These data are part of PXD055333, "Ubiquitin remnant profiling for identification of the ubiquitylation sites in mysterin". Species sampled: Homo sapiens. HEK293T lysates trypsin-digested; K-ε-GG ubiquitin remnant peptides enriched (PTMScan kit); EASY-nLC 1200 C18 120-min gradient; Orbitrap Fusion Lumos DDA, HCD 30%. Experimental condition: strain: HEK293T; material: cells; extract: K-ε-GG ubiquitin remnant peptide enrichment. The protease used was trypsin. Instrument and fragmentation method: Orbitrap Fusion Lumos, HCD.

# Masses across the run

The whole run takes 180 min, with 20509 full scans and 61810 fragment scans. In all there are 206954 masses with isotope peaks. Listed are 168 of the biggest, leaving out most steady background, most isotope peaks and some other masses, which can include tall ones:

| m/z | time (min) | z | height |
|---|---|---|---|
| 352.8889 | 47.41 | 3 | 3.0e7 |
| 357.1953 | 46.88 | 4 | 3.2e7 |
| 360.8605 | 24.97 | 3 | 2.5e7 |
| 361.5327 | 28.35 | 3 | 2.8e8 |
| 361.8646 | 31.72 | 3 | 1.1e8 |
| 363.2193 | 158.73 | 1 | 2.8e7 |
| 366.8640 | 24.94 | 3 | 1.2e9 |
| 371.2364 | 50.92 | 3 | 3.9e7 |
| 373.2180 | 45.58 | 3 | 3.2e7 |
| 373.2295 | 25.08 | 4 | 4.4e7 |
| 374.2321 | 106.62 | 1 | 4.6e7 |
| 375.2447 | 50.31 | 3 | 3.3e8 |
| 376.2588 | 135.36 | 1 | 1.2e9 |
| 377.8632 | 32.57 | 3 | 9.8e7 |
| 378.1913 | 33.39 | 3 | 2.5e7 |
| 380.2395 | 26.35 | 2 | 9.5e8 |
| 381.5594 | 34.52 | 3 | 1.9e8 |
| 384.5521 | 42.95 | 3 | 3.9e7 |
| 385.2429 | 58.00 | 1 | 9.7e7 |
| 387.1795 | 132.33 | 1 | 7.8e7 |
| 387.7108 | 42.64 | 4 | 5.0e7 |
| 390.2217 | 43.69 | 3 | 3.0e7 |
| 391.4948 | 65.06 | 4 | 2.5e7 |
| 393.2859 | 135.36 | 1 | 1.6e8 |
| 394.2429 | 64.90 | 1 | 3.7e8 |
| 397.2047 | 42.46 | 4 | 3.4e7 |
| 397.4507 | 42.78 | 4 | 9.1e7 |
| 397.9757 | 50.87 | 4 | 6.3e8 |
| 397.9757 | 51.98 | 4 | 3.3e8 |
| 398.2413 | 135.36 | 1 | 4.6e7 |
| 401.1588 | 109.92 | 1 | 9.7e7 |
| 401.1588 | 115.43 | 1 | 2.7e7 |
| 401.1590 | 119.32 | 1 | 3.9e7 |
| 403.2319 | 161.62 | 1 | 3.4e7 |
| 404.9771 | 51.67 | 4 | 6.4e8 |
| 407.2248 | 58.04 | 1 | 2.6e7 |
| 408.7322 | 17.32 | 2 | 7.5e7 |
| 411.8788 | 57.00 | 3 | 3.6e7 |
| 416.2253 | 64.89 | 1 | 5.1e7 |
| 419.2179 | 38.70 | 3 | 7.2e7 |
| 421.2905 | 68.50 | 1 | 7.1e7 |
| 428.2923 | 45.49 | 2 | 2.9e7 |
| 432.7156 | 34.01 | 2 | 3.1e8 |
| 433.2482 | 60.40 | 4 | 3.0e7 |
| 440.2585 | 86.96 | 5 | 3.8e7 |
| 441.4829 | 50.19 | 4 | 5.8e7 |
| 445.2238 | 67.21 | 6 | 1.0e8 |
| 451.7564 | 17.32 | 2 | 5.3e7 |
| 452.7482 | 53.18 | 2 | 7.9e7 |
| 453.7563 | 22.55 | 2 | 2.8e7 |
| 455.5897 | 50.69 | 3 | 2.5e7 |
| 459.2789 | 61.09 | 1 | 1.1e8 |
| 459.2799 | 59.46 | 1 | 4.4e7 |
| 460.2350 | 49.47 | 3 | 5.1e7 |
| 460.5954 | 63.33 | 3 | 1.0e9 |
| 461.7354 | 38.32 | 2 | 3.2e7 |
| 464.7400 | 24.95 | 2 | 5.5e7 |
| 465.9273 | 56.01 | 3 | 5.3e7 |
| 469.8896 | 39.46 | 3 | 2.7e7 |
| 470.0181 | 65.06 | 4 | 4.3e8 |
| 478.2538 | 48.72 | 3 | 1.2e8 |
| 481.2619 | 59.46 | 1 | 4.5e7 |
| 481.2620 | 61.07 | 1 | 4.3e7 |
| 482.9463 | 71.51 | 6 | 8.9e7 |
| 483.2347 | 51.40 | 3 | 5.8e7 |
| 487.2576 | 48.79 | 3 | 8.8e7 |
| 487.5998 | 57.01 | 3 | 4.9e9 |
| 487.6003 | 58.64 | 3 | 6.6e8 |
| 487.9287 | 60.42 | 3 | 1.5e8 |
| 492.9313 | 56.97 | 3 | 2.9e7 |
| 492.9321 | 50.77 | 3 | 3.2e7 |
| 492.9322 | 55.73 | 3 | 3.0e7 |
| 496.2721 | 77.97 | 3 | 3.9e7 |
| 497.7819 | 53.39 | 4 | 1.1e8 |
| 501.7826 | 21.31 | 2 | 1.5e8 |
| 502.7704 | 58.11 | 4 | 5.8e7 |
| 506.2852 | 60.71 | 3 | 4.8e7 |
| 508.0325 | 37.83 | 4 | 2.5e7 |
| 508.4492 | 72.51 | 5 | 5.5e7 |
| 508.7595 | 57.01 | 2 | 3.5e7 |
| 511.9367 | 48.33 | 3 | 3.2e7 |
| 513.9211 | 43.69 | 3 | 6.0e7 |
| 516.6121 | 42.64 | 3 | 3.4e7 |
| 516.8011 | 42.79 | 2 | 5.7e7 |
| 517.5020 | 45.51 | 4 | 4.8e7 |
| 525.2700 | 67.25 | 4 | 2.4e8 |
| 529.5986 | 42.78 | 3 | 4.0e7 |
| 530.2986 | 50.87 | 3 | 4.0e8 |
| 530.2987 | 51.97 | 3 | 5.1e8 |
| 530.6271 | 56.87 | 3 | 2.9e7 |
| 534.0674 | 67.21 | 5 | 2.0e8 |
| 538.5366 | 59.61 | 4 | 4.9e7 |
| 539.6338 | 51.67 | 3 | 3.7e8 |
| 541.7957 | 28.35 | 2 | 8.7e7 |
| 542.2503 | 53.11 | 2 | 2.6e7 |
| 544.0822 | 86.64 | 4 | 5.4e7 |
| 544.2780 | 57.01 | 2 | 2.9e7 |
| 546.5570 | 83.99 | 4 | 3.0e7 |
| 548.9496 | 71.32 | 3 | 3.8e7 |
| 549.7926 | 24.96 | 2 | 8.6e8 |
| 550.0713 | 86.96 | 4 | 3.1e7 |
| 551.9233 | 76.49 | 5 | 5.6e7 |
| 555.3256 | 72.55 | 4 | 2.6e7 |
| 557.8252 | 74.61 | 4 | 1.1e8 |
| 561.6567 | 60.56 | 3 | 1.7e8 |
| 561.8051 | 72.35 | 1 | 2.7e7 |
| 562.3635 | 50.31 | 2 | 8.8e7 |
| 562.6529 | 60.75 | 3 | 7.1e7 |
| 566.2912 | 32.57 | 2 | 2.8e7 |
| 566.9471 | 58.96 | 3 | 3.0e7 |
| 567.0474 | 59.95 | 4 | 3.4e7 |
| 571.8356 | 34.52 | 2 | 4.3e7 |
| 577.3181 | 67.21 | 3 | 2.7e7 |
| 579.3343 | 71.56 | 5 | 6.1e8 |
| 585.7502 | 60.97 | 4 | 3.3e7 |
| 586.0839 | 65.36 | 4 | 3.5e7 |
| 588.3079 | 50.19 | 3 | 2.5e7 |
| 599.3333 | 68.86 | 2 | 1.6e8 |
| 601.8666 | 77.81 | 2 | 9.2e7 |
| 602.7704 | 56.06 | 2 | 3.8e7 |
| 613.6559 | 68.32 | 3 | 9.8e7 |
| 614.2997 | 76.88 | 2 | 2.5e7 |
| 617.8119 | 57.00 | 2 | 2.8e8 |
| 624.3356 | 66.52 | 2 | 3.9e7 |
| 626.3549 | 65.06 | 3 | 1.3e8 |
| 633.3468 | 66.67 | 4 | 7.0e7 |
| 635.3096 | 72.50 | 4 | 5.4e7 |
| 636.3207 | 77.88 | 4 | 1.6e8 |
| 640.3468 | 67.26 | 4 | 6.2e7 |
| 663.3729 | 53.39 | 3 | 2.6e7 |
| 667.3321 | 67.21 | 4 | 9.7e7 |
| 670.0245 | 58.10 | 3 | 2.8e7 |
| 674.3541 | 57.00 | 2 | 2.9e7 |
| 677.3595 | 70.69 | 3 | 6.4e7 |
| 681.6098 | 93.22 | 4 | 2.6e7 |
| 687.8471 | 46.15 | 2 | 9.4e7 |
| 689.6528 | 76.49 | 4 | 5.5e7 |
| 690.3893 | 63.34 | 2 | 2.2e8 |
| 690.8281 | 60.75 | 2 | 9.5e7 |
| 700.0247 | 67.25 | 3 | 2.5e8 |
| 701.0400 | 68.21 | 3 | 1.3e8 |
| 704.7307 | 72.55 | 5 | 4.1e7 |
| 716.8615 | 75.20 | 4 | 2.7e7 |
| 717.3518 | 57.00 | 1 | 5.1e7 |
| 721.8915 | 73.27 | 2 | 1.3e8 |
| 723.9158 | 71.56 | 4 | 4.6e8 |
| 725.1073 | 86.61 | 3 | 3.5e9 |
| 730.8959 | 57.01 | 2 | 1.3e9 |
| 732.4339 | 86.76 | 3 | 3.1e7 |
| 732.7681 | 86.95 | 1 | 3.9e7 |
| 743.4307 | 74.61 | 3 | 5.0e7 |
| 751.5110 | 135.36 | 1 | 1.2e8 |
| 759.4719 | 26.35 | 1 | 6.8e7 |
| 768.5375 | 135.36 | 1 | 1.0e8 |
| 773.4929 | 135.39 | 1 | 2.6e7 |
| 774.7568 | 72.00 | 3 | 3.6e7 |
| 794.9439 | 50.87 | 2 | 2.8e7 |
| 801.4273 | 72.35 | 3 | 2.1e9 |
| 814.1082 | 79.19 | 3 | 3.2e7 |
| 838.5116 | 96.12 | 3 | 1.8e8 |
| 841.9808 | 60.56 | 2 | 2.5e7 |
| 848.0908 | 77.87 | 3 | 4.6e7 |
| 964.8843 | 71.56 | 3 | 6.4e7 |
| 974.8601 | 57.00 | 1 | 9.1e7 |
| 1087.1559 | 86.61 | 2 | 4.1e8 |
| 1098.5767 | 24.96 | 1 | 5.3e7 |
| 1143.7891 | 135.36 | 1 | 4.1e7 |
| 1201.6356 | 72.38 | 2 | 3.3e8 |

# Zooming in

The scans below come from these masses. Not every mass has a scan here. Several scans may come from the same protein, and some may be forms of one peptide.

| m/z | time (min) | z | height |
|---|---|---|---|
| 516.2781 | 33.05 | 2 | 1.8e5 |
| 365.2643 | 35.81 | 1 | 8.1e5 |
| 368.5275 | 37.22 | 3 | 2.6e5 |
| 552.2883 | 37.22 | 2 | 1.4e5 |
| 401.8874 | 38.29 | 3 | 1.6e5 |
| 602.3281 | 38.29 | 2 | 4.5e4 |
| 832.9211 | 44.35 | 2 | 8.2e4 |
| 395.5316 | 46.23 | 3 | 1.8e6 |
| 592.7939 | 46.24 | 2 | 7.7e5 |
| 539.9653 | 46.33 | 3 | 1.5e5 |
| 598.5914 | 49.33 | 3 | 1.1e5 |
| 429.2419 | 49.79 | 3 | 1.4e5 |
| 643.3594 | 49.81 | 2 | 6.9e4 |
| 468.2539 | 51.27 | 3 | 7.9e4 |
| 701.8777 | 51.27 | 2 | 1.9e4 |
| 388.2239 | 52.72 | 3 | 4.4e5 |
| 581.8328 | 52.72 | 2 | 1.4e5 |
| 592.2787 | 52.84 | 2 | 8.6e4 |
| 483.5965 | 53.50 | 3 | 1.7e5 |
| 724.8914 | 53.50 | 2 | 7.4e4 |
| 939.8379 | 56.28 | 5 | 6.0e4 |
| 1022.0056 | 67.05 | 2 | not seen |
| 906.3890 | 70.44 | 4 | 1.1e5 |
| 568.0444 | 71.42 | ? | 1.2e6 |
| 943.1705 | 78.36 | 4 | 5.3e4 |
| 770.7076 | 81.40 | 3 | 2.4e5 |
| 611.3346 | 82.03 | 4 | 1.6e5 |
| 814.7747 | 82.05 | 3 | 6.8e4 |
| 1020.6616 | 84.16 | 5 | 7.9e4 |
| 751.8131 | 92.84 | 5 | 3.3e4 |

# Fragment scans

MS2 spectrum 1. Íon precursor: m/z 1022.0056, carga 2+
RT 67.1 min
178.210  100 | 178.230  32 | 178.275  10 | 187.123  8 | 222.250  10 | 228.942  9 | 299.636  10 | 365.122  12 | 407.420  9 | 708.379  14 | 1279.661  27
Peaks accounted for: y10 = 1279.661, y6 = 708.379
Proposed sequence: LSEDYGVLK(gg)TDEGIAYR - weak
Protein: Peroxiredoxin-2 (PRDX2, P32119), if the peptide is right

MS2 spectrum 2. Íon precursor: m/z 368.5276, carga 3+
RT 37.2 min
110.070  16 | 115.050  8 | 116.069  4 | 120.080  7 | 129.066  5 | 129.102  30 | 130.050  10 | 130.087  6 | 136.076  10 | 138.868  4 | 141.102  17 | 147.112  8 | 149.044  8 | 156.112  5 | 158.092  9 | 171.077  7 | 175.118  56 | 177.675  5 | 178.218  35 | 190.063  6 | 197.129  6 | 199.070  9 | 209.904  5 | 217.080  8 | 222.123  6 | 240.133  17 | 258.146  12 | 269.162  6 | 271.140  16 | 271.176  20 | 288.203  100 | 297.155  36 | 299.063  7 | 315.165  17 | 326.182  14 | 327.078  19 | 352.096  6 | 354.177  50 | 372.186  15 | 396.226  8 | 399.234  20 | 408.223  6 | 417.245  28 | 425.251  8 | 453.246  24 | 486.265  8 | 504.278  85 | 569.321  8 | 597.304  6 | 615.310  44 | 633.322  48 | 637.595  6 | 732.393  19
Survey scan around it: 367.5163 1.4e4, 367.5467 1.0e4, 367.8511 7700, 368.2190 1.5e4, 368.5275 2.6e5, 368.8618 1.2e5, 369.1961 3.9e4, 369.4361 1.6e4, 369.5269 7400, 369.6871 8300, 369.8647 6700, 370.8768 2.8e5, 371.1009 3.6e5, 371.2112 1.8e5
Peaks accounted for: y2 = 288.203, y4 = 504.278, y1 = 175.118, b2-H2O = 354.177, y5 = 633.322, y5-H2O = 615.310, y3 = 417.245, b3-H2O = 453.246, y2-NH3 = 271.176, y3-H2O = 399.234, y6 = 732.393, b2 = 372.186, y1-NH3 = 158.092, internal ES-H2O = 199.070, y4-H2O = 486.265, internal ES = 217.080
Proposed sequence: EK(gg)VESELR - very strong
Protein: 14-3-3 protein theta (YWHAQ, P27348)

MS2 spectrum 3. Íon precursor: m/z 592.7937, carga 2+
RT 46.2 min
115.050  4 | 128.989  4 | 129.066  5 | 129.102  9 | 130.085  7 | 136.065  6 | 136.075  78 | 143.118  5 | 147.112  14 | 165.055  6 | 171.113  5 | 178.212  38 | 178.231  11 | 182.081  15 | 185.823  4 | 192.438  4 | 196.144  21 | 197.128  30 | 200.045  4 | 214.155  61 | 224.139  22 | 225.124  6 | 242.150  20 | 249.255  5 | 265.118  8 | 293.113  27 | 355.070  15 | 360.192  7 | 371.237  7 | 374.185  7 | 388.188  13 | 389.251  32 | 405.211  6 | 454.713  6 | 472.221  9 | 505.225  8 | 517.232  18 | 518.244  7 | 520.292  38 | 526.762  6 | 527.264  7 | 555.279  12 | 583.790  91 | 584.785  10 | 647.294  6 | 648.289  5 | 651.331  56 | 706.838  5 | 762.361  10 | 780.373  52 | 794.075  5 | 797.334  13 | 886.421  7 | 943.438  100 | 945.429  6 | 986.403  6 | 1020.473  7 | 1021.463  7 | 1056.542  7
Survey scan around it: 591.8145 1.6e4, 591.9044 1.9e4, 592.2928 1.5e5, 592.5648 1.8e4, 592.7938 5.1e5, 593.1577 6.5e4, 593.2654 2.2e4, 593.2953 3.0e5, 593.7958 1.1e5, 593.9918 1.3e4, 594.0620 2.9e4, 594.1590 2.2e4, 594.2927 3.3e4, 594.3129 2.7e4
Peaks accounted for: y6 = 943.438, parent-H2O 2+ = 583.790, imm Y = 136.075, a2 = 214.155, y4 = 651.331, y5 = 780.373, y3 = 520.292, y2 = 389.251, internal YE = 293.113, b2-H2O = 224.139, b2 = 242.150, b4-NH3 = 517.232, y1 = 147.112, b3-NH3 = 388.188, y5-H2O = 762.361, y6 2+ = 472.221, y1-H2O = 129.102, internal YE-CO = 265.118, internal MMK(gg) = 505.225, y2-H2O = 371.237, b7-H2O = 1020.473, y1-NH3 = 130.085, internal MK(gg) = 374.185, b5-H2O = 647.294, b2-NH3 = 225.124, b3 = 405.211
Proposed sequence: QLYEMMK(gg)K - very strong
Protein: Glycerol kinase 5 (GK5, Q6ZS86)

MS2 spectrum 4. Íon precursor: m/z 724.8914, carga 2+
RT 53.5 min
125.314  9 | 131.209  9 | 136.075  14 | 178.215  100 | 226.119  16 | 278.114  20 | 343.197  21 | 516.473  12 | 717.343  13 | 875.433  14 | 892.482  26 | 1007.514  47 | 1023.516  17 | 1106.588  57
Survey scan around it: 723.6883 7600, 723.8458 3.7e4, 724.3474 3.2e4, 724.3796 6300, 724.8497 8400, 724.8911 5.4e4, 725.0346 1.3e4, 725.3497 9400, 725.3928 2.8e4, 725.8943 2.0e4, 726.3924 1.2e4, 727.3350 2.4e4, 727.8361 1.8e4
Peaks accounted for: y9 = 1106.588, y8 = 1007.514, y7 = 892.482, b4 = 343.197, b3-H2O = 226.119
Proposed sequence: ATAVVDGAFK(gg)EVK - moderate; else ATAVVDGAFKEVK(gg) - very weak
Localization is not certain.
Protein: Peroxiredoxin-2 (PRDX2, P32119)

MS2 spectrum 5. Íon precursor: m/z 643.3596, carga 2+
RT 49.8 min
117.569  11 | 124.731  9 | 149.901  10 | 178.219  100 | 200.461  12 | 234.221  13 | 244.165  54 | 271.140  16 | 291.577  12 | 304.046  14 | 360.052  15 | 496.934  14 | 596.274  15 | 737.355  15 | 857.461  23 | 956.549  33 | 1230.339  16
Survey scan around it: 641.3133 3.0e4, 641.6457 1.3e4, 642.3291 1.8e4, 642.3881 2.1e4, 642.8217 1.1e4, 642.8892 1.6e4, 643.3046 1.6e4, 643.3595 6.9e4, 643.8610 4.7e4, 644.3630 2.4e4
Peaks accounted for: y2 = 244.165, y9 = 956.549, y8 = 857.461
Proposed sequence: SK(gg)VDISQGIPK - strong
Protein: 60S ribosomal export protein NMD3 (NMD3, Q96D46)

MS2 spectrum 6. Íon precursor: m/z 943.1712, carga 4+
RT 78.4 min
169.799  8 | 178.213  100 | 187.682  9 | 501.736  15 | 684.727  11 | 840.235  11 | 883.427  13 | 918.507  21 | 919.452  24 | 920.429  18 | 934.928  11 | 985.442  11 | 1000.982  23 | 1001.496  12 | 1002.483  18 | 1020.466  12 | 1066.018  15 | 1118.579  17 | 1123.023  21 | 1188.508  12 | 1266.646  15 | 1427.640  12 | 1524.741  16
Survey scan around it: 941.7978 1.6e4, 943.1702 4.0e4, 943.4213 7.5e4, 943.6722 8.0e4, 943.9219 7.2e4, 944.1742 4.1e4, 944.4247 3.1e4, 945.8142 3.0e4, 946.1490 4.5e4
Peaks accounted for: y16 2+ = 919.452, y17 2+ = 1000.982, y8 = 918.507, b10-H2O = 1002.483, y10 = 1118.579, b10-H2O 2+ = 501.736, b21 2+ = 1188.508, b10 = 1020.466
Proposed sequence: QHPPADSSVTMEDMNEYSNIEEFAEGSK(gg)INASK - weak; else QHPPADSSVTMEDMNEYSNIEEFAEGSKINASK(gg) - very weak
Localization is not certain.
Protein: Heterogeneous nuclear ribonucleoprotein D-like (HNRNPDL, O14979), if the peptide is right

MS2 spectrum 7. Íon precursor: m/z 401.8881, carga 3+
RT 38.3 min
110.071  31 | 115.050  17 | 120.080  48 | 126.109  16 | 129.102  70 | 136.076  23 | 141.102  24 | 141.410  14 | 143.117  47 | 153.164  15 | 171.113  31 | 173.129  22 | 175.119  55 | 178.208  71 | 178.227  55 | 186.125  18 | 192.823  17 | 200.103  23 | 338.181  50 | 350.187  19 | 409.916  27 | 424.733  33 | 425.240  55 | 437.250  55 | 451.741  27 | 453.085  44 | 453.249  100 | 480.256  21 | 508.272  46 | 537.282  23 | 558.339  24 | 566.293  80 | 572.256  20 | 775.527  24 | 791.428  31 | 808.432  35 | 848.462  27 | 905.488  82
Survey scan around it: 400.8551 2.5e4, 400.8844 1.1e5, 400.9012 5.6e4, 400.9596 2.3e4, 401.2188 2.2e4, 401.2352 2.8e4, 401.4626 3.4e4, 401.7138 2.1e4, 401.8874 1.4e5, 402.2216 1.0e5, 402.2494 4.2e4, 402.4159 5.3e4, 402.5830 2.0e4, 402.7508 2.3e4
Peaks accounted for: y6 2+ = 453.249, y6 = 905.488, y4 = 566.293, y1 = 175.119, y3 = 437.250, y2 = 338.181, a2 = 143.117, y7-H2O 2+ = 508.272, y5 = 808.432, b7-H2O 2+ = 424.733, b2 = 171.113, b7-H2O = 848.462, internal AQ = 200.103, imm Y = 136.076
Proposed sequence: VAQPK(gg)EVYR - very strong
Protein: Heterogeneous nuclear ribonucleoprotein D-like (HNRNPDL, O14979)

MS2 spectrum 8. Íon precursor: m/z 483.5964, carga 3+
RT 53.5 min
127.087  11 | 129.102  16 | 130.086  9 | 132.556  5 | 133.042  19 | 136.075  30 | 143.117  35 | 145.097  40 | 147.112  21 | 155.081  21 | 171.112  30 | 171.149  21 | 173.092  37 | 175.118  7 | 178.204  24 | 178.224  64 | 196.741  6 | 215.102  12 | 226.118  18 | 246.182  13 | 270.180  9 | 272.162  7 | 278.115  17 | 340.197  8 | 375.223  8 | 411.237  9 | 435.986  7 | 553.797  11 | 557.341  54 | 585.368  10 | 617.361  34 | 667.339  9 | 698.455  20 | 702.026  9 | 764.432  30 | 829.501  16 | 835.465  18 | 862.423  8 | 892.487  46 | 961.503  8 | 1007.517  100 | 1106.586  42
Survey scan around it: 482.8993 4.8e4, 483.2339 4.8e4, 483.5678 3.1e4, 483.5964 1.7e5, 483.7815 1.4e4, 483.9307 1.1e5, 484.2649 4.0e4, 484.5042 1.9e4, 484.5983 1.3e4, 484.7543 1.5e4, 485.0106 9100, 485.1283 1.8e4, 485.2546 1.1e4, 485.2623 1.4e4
Peaks accounted for: y8 = 1007.517, y7 = 892.487, y9 = 1106.586, a2 = 145.097, b2 = 173.092, internal AV-CO = 143.117, y4 = 617.361, internal AV = 171.112, y5 = 764.432, b2-H2O = 155.081, y1 = 147.112, b3-H2O = 226.118, y6 = 835.465, y1-H2O = 129.102, y2 = 246.182, internal VD = 215.102, y9 2+ = 553.797, b8-H2O = 667.339, internal AVV = 270.180, y1-NH3 = 130.086, y3 = 375.223, internal TAV = 272.162
Proposed sequence: ATAVVDGAFK(gg)EVK - very strong
Protein: Peroxiredoxin-2 (PRDX2, P32119)

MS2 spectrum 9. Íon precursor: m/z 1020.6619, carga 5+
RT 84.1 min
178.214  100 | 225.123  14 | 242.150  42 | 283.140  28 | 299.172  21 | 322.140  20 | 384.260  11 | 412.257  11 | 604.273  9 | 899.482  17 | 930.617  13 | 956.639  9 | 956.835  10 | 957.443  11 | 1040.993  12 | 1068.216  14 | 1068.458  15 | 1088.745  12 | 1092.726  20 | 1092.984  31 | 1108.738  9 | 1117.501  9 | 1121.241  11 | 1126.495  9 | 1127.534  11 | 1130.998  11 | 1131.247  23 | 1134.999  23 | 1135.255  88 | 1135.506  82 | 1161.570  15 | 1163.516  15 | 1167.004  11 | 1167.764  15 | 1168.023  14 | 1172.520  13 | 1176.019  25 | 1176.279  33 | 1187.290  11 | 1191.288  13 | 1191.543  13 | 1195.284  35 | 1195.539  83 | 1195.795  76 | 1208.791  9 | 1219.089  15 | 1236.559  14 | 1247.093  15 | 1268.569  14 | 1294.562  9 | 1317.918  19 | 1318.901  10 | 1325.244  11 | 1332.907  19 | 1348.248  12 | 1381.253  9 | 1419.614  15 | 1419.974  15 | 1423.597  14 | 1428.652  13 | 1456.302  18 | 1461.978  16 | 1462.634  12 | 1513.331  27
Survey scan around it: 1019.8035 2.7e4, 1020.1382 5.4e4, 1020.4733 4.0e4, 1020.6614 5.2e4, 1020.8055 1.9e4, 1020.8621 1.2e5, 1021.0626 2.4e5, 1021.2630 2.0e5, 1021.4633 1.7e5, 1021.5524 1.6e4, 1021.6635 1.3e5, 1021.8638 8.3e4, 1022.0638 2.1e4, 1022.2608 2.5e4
Peaks accounted for: nothing assigned
Proposed sequence: none found

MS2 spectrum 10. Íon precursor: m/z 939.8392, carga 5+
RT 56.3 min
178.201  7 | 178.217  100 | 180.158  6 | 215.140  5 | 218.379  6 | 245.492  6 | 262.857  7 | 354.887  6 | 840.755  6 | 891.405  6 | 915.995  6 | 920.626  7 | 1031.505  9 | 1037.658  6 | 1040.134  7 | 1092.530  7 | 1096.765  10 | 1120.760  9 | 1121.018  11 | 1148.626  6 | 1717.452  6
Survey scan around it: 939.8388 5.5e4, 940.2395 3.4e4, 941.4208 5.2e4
Peaks accounted for: nothing assigned
Proposed sequence: no peptide assigned

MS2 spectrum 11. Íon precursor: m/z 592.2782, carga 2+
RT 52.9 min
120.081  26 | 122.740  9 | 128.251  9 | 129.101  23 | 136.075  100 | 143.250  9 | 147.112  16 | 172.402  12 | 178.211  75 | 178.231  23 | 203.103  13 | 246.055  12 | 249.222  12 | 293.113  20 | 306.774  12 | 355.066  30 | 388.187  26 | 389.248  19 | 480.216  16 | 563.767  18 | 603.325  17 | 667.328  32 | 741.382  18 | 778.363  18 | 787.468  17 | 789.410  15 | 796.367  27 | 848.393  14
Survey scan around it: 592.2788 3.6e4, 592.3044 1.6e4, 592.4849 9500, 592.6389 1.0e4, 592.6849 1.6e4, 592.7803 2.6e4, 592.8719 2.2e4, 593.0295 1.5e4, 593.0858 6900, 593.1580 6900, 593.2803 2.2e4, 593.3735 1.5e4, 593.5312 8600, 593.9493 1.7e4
Peaks accounted for: imm Y = 136.075, y4 = 667.328, y5 = 796.367, b3 = 388.187, y1-H2O = 129.101, y2 = 389.248, y5-H2O = 778.363, y4-CH4SO = 603.325, y6 2+ = 480.216, y1 = 147.112
Proposed sequence: (pyro)-QLYEMM(ox)K(gg)K - weak; else (pyro)-QLYEM(ox)MK(gg)K - weak
Localization is not certain.
Protein: Glycerol kinase 5 (GK5, Q6ZS86)

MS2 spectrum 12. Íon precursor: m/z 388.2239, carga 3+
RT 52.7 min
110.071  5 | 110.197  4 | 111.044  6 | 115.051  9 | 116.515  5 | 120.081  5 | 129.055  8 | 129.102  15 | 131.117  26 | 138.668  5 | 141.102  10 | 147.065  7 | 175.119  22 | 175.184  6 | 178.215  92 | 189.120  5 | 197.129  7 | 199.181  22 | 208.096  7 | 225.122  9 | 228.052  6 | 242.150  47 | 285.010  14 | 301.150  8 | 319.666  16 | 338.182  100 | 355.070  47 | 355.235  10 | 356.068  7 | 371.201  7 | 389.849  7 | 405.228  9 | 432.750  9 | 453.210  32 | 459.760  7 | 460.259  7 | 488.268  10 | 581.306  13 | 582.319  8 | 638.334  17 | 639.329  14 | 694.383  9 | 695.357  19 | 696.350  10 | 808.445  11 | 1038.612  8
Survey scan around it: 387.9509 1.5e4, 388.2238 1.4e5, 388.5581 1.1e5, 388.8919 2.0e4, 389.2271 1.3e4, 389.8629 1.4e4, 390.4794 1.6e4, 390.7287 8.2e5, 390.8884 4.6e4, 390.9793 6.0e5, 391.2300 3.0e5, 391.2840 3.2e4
Peaks accounted for: y2 = 338.182, b2 = 242.150, y3 = 453.210, y1 = 175.119, y4 = 695.357, y5 = 808.445, b3 = 355.235, b2-NH3 = 225.122
Proposed sequence: LQLIK(gg)DYR - very strong
Protein: 14-3-3 protein theta (YWHAQ, P27348)

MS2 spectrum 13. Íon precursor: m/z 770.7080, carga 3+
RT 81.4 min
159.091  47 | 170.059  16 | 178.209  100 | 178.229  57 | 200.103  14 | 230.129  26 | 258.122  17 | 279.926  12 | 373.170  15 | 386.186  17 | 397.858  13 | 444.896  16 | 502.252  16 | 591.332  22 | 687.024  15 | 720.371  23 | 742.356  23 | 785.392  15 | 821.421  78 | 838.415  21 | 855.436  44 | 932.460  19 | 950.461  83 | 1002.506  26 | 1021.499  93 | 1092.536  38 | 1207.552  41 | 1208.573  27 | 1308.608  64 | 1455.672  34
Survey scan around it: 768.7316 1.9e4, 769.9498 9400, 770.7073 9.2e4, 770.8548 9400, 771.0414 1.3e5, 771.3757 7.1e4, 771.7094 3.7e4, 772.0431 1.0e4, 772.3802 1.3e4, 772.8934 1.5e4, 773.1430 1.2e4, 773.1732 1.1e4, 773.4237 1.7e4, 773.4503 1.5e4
Peaks accounted for: y8 = 1021.499, y7 = 950.461, y6 = 821.421, y11 = 1308.608, imm W = 159.091, b7 = 855.436, y10 = 1207.552, y9 = 1092.536, y12 = 1455.672, b8 = 1002.506, a2 = 230.129, y5 = 720.371, b6 = 742.356, y4 = 591.332, b7-NH3 = 838.415, y7-H2O = 932.460, b2 = 258.122, b3 = 386.186, y8-H2O 2+ = 502.252, internal AAET = 373.170, internal AQ = 200.103
Proposed sequence: WAQQLDLFTDAAETEK(gg)MAK - very strong
Protein: Glycerol kinase 5 (GK5, Q6ZS86)

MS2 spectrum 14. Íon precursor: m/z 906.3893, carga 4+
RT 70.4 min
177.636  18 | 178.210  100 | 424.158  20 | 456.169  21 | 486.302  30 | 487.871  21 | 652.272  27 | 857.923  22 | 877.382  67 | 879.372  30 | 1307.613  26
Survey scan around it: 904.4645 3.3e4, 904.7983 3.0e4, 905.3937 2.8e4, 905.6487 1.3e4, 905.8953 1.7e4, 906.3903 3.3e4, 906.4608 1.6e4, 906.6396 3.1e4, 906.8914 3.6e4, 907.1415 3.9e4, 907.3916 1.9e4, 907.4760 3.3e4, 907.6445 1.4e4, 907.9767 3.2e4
Peaks accounted for: b7 = 877.382, y3 = 486.302, b5 = 652.272, y10 = 1307.613
Proposed sequence: YTSHYPQPGDDGYEEINEGYGNFMEENPK(gg)K - weak
Protein: Solute carrier family 35 member G2 (SLC35G2, Q8TBE7), if the peptide is right

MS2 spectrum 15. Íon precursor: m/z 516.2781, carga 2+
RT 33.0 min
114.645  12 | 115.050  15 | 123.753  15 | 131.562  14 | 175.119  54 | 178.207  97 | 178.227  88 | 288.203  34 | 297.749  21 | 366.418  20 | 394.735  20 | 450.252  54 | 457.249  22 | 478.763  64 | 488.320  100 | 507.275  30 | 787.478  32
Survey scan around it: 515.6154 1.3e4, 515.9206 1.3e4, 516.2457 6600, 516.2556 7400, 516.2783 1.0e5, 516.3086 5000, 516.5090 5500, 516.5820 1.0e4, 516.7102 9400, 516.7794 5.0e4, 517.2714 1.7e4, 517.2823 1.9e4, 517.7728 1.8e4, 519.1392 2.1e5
Peaks accounted for: nothing assigned
Proposed sequence: no confident match

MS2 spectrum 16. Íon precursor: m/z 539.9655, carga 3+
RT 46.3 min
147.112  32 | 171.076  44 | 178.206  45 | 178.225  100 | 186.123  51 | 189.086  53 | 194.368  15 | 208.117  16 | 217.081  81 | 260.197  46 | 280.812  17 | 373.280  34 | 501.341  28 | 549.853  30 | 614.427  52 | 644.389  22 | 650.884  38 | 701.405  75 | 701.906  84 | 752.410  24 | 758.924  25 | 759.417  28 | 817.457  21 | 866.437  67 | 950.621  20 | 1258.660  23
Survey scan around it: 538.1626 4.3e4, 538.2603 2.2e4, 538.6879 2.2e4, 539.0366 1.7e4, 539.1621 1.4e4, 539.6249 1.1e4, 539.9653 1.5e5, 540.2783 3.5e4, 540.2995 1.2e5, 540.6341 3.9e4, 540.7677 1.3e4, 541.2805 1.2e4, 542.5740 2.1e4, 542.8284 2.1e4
Peaks accounted for: y10 2+ iso1 = 701.906, b2 = 217.081, y10 2+ = 701.405, a2 = 189.086, y5 = 614.427, y2 = 260.197, y9 2+ = 650.884, y3 = 373.280, y1 = 147.112, y7 2+ = 549.853, y4 = 501.341, y11 2+ = 758.924
Proposed sequence: TDTSDK(gg)K(gg)LQLIK - moderate
Protein: 14-3-3 protein theta (YWHAQ, P27348), if the peptide is right

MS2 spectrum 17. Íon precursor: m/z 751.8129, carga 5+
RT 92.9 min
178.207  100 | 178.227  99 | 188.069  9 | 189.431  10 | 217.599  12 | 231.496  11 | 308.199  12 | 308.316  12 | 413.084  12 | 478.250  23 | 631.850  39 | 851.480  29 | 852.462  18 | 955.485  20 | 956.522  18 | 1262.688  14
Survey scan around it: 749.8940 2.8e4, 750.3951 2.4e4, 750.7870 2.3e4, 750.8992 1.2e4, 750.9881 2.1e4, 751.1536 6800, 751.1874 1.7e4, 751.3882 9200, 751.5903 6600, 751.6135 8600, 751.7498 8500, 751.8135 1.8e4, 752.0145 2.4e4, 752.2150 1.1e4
Peaks accounted for: y11 2+ = 631.850, b15 2+ = 851.480, y8 2+ = 478.250, y8 = 955.485, y23 3+ = 852.462, b17 2+ = 956.522, y11 = 1262.688
Proposed sequence: K(gg)PVAGALDVSFNKFIPLSEPAPVPPIPNEQQLAR isolated at M+1 - weak; else KPVAGALDVSFNK(gg)FIPLSEPAPVPPIPNEQQLAR isolated at M+1 - very weak
Localization is not certain.
Protein: COP9 signalosome complex subunit 8 (COPS8, Q99627), if the peptide is right

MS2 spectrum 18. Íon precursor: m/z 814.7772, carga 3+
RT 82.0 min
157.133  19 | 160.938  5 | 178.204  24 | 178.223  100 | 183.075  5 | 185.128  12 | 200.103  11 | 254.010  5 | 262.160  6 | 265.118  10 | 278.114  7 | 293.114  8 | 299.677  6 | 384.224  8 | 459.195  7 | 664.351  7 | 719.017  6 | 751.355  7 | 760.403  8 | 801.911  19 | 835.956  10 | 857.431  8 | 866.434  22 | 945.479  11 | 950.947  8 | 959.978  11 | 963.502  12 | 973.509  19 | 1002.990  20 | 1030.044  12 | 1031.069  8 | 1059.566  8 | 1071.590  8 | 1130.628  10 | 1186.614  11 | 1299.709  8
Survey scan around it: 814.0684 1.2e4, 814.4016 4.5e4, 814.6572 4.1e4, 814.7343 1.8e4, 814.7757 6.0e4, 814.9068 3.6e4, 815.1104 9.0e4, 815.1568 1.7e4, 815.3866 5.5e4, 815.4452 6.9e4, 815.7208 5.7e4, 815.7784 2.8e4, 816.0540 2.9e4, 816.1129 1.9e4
Peaks accounted for: a2 = 157.133, y15 2+ = 973.509, b2 = 185.128, y16 2+ = 1030.044, y8 = 945.479, y10 = 1186.614, b4 = 384.224, y11 = 1299.709
Proposed sequence: AIAQLFEK(gg)QLQLYEIHGAQK - strong
Protein: Tyrosine-protein phosphatase non-receptor type 12 (PTPN12, Q05209)

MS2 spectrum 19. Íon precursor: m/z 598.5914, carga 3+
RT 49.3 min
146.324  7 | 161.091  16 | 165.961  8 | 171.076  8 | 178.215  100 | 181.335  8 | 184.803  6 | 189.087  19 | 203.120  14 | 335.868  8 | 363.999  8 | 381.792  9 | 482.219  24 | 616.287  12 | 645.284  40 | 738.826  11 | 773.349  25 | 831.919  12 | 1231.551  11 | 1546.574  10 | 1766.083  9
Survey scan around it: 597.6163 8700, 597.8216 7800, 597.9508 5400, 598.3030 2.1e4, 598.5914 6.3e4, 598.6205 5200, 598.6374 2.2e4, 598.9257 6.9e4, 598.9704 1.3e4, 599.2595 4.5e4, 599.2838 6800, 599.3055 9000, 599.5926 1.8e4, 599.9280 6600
Peaks accounted for: y4 = 645.284, y5 = 773.349, y3 = 482.219, b2 = 189.087, a2 = 161.091, y8 2+ = 616.287, y10 2+ = 738.826, y8 = 1231.551, b2-H2O = 171.076
Proposed sequence: TSEMNTDK(gg)QYFC(cam)R - very strong
Protein: 60S ribosomal export protein NMD3 (NMD3, Q96D46)

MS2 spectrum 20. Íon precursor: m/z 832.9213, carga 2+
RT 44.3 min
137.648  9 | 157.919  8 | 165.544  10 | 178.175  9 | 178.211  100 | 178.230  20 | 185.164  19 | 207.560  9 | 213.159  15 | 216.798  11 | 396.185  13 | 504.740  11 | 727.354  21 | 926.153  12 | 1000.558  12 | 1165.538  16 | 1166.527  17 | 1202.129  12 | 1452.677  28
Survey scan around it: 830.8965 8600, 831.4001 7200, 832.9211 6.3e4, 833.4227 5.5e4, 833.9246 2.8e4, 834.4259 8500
Peaks accounted for: y12 = 1452.677, a2 = 185.164, y9 = 1165.538, b2 = 213.159
Proposed sequence: VISSIEQK(gg)TDTSDK - weak; else VISSIEQKTDTSDK(gg) - very weak
Localization is not certain.
Protein: 14-3-3 protein theta (YWHAQ, P27348), if the peptide is right

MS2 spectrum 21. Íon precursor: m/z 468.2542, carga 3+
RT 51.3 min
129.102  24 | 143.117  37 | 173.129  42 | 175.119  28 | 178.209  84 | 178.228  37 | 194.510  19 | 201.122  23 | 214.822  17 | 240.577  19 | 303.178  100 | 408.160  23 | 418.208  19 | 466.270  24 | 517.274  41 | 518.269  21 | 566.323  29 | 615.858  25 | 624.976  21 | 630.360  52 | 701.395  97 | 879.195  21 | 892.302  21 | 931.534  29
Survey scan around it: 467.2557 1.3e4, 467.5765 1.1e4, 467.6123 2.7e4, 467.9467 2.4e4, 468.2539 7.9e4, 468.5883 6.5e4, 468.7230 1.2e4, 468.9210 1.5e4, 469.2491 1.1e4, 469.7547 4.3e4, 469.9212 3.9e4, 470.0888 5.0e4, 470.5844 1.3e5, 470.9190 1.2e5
Peaks accounted for: y2 = 303.178, y6 = 701.395, y5 = 630.360, a2 = 173.129, y4 = 517.274, y1 = 175.119, b2 = 201.122, y3 = 418.208
Proposed sequence: ISAMGK(gg)ALVDQR - very strong
Protein: Trafficking protein particle complex subunit 2-like protein (TRAPPC2L, Q9UL33)

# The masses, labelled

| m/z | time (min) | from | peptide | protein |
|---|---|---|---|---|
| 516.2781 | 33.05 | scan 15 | unknown | - |
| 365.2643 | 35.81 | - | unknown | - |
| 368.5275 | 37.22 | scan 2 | EK(gg)VESELR | YWHAQ |
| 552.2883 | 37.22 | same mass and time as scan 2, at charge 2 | EK(gg)VESELR | YWHAQ |
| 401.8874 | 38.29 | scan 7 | VAQPK(gg)EVYR | HNRNPDL |
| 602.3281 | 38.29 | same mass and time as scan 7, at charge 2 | VAQPK(gg)EVYR | HNRNPDL |
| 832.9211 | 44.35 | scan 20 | VISSIEQK(gg)TDTSDK (only a guess) | YWHAQ, if the peptide is right |
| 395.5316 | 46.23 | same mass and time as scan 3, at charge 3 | QLYEMMK(gg)K | GK5 |
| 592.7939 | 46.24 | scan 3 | QLYEMMK(gg)K | GK5 |
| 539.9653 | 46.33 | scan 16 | TDTSDK(gg)K(gg)LQLIK (uncertain) | YWHAQ, if the peptide is right |
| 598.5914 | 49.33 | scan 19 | TSEMNTDK(gg)QYFC(cam)R | NMD3 |
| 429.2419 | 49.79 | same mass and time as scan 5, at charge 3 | SK(gg)VDISQGIPK | NMD3 |
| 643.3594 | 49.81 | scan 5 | SK(gg)VDISQGIPK | NMD3 |
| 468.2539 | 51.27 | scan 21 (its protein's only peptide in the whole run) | ISAMGK(gg)ALVDQR | TRAPPC2L (rests on one peptide) |
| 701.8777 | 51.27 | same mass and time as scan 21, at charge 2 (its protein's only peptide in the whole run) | ISAMGK(gg)ALVDQR | TRAPPC2L (rests on one peptide) |
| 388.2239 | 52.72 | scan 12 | LQLIK(gg)DYR | YWHAQ |
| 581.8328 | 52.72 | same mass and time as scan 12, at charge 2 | LQLIK(gg)DYR | YWHAQ |
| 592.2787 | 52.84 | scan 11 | (pyro)-QLYEMM(ox)K(gg)K (site uncertain) | GK5 |
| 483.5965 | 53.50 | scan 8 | ATAVVDGAFK(gg)EVK | PRDX2 |
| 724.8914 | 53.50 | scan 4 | ATAVVDGAFK(gg)EVK (site uncertain) | PRDX2 |
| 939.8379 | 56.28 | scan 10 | unknown | - |
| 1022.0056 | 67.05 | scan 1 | LSEDYGVLK(gg)TDEGIAYR (uncertain) | PRDX2, if the peptide is right |
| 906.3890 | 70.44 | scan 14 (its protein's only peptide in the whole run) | YTSHYPQPGDDGYEEINEGYGNFMEENPK(gg)K (uncertain) | SLC35G2, if the peptide is right (rests on one peptide) |
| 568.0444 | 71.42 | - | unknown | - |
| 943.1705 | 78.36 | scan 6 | QHPPADSSVTMEDMNEYSNIEEFAEGSK(gg)INASK (uncertain) | HNRNPDL, if the peptide is right |
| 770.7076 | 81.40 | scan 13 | WAQQLDLFTDAAETEK(gg)MAK | GK5 |
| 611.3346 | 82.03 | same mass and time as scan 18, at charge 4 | AIAQLFEK(gg)QLQLYEIHGAQK | PTPN12 |
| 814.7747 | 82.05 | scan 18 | AIAQLFEK(gg)QLQLYEIHGAQK | PTPN12 |
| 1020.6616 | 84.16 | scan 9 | unknown | - |
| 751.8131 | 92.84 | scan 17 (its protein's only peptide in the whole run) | K(gg)PVAGALDVSFNKFIPLSEPAPVPPIPNEQQLAR isolated at M+1 (only a guess) | COPS8, if the peptide is right (rests on one peptide) |

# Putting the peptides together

- Scans 2 and 12: 2 peptides of 14-3-3 protein theta (YWHAQ, P27348). These scans cover residues 76-91 of its 245 residues. Scans 16 and 20 may belong here too.
- Scans 3, 11 and 13: 2 peptides of Glycerol kinase 5 (GK5, Q6ZS86). These scans cover residues 345-363 and 419-426 of its 529 residues.
- Scans 5 and 19: 2 peptides of 60S ribosomal export protein NMD3 (NMD3, Q96D46). These scans cover residues 38-48 and 350-362 of its 503 residues.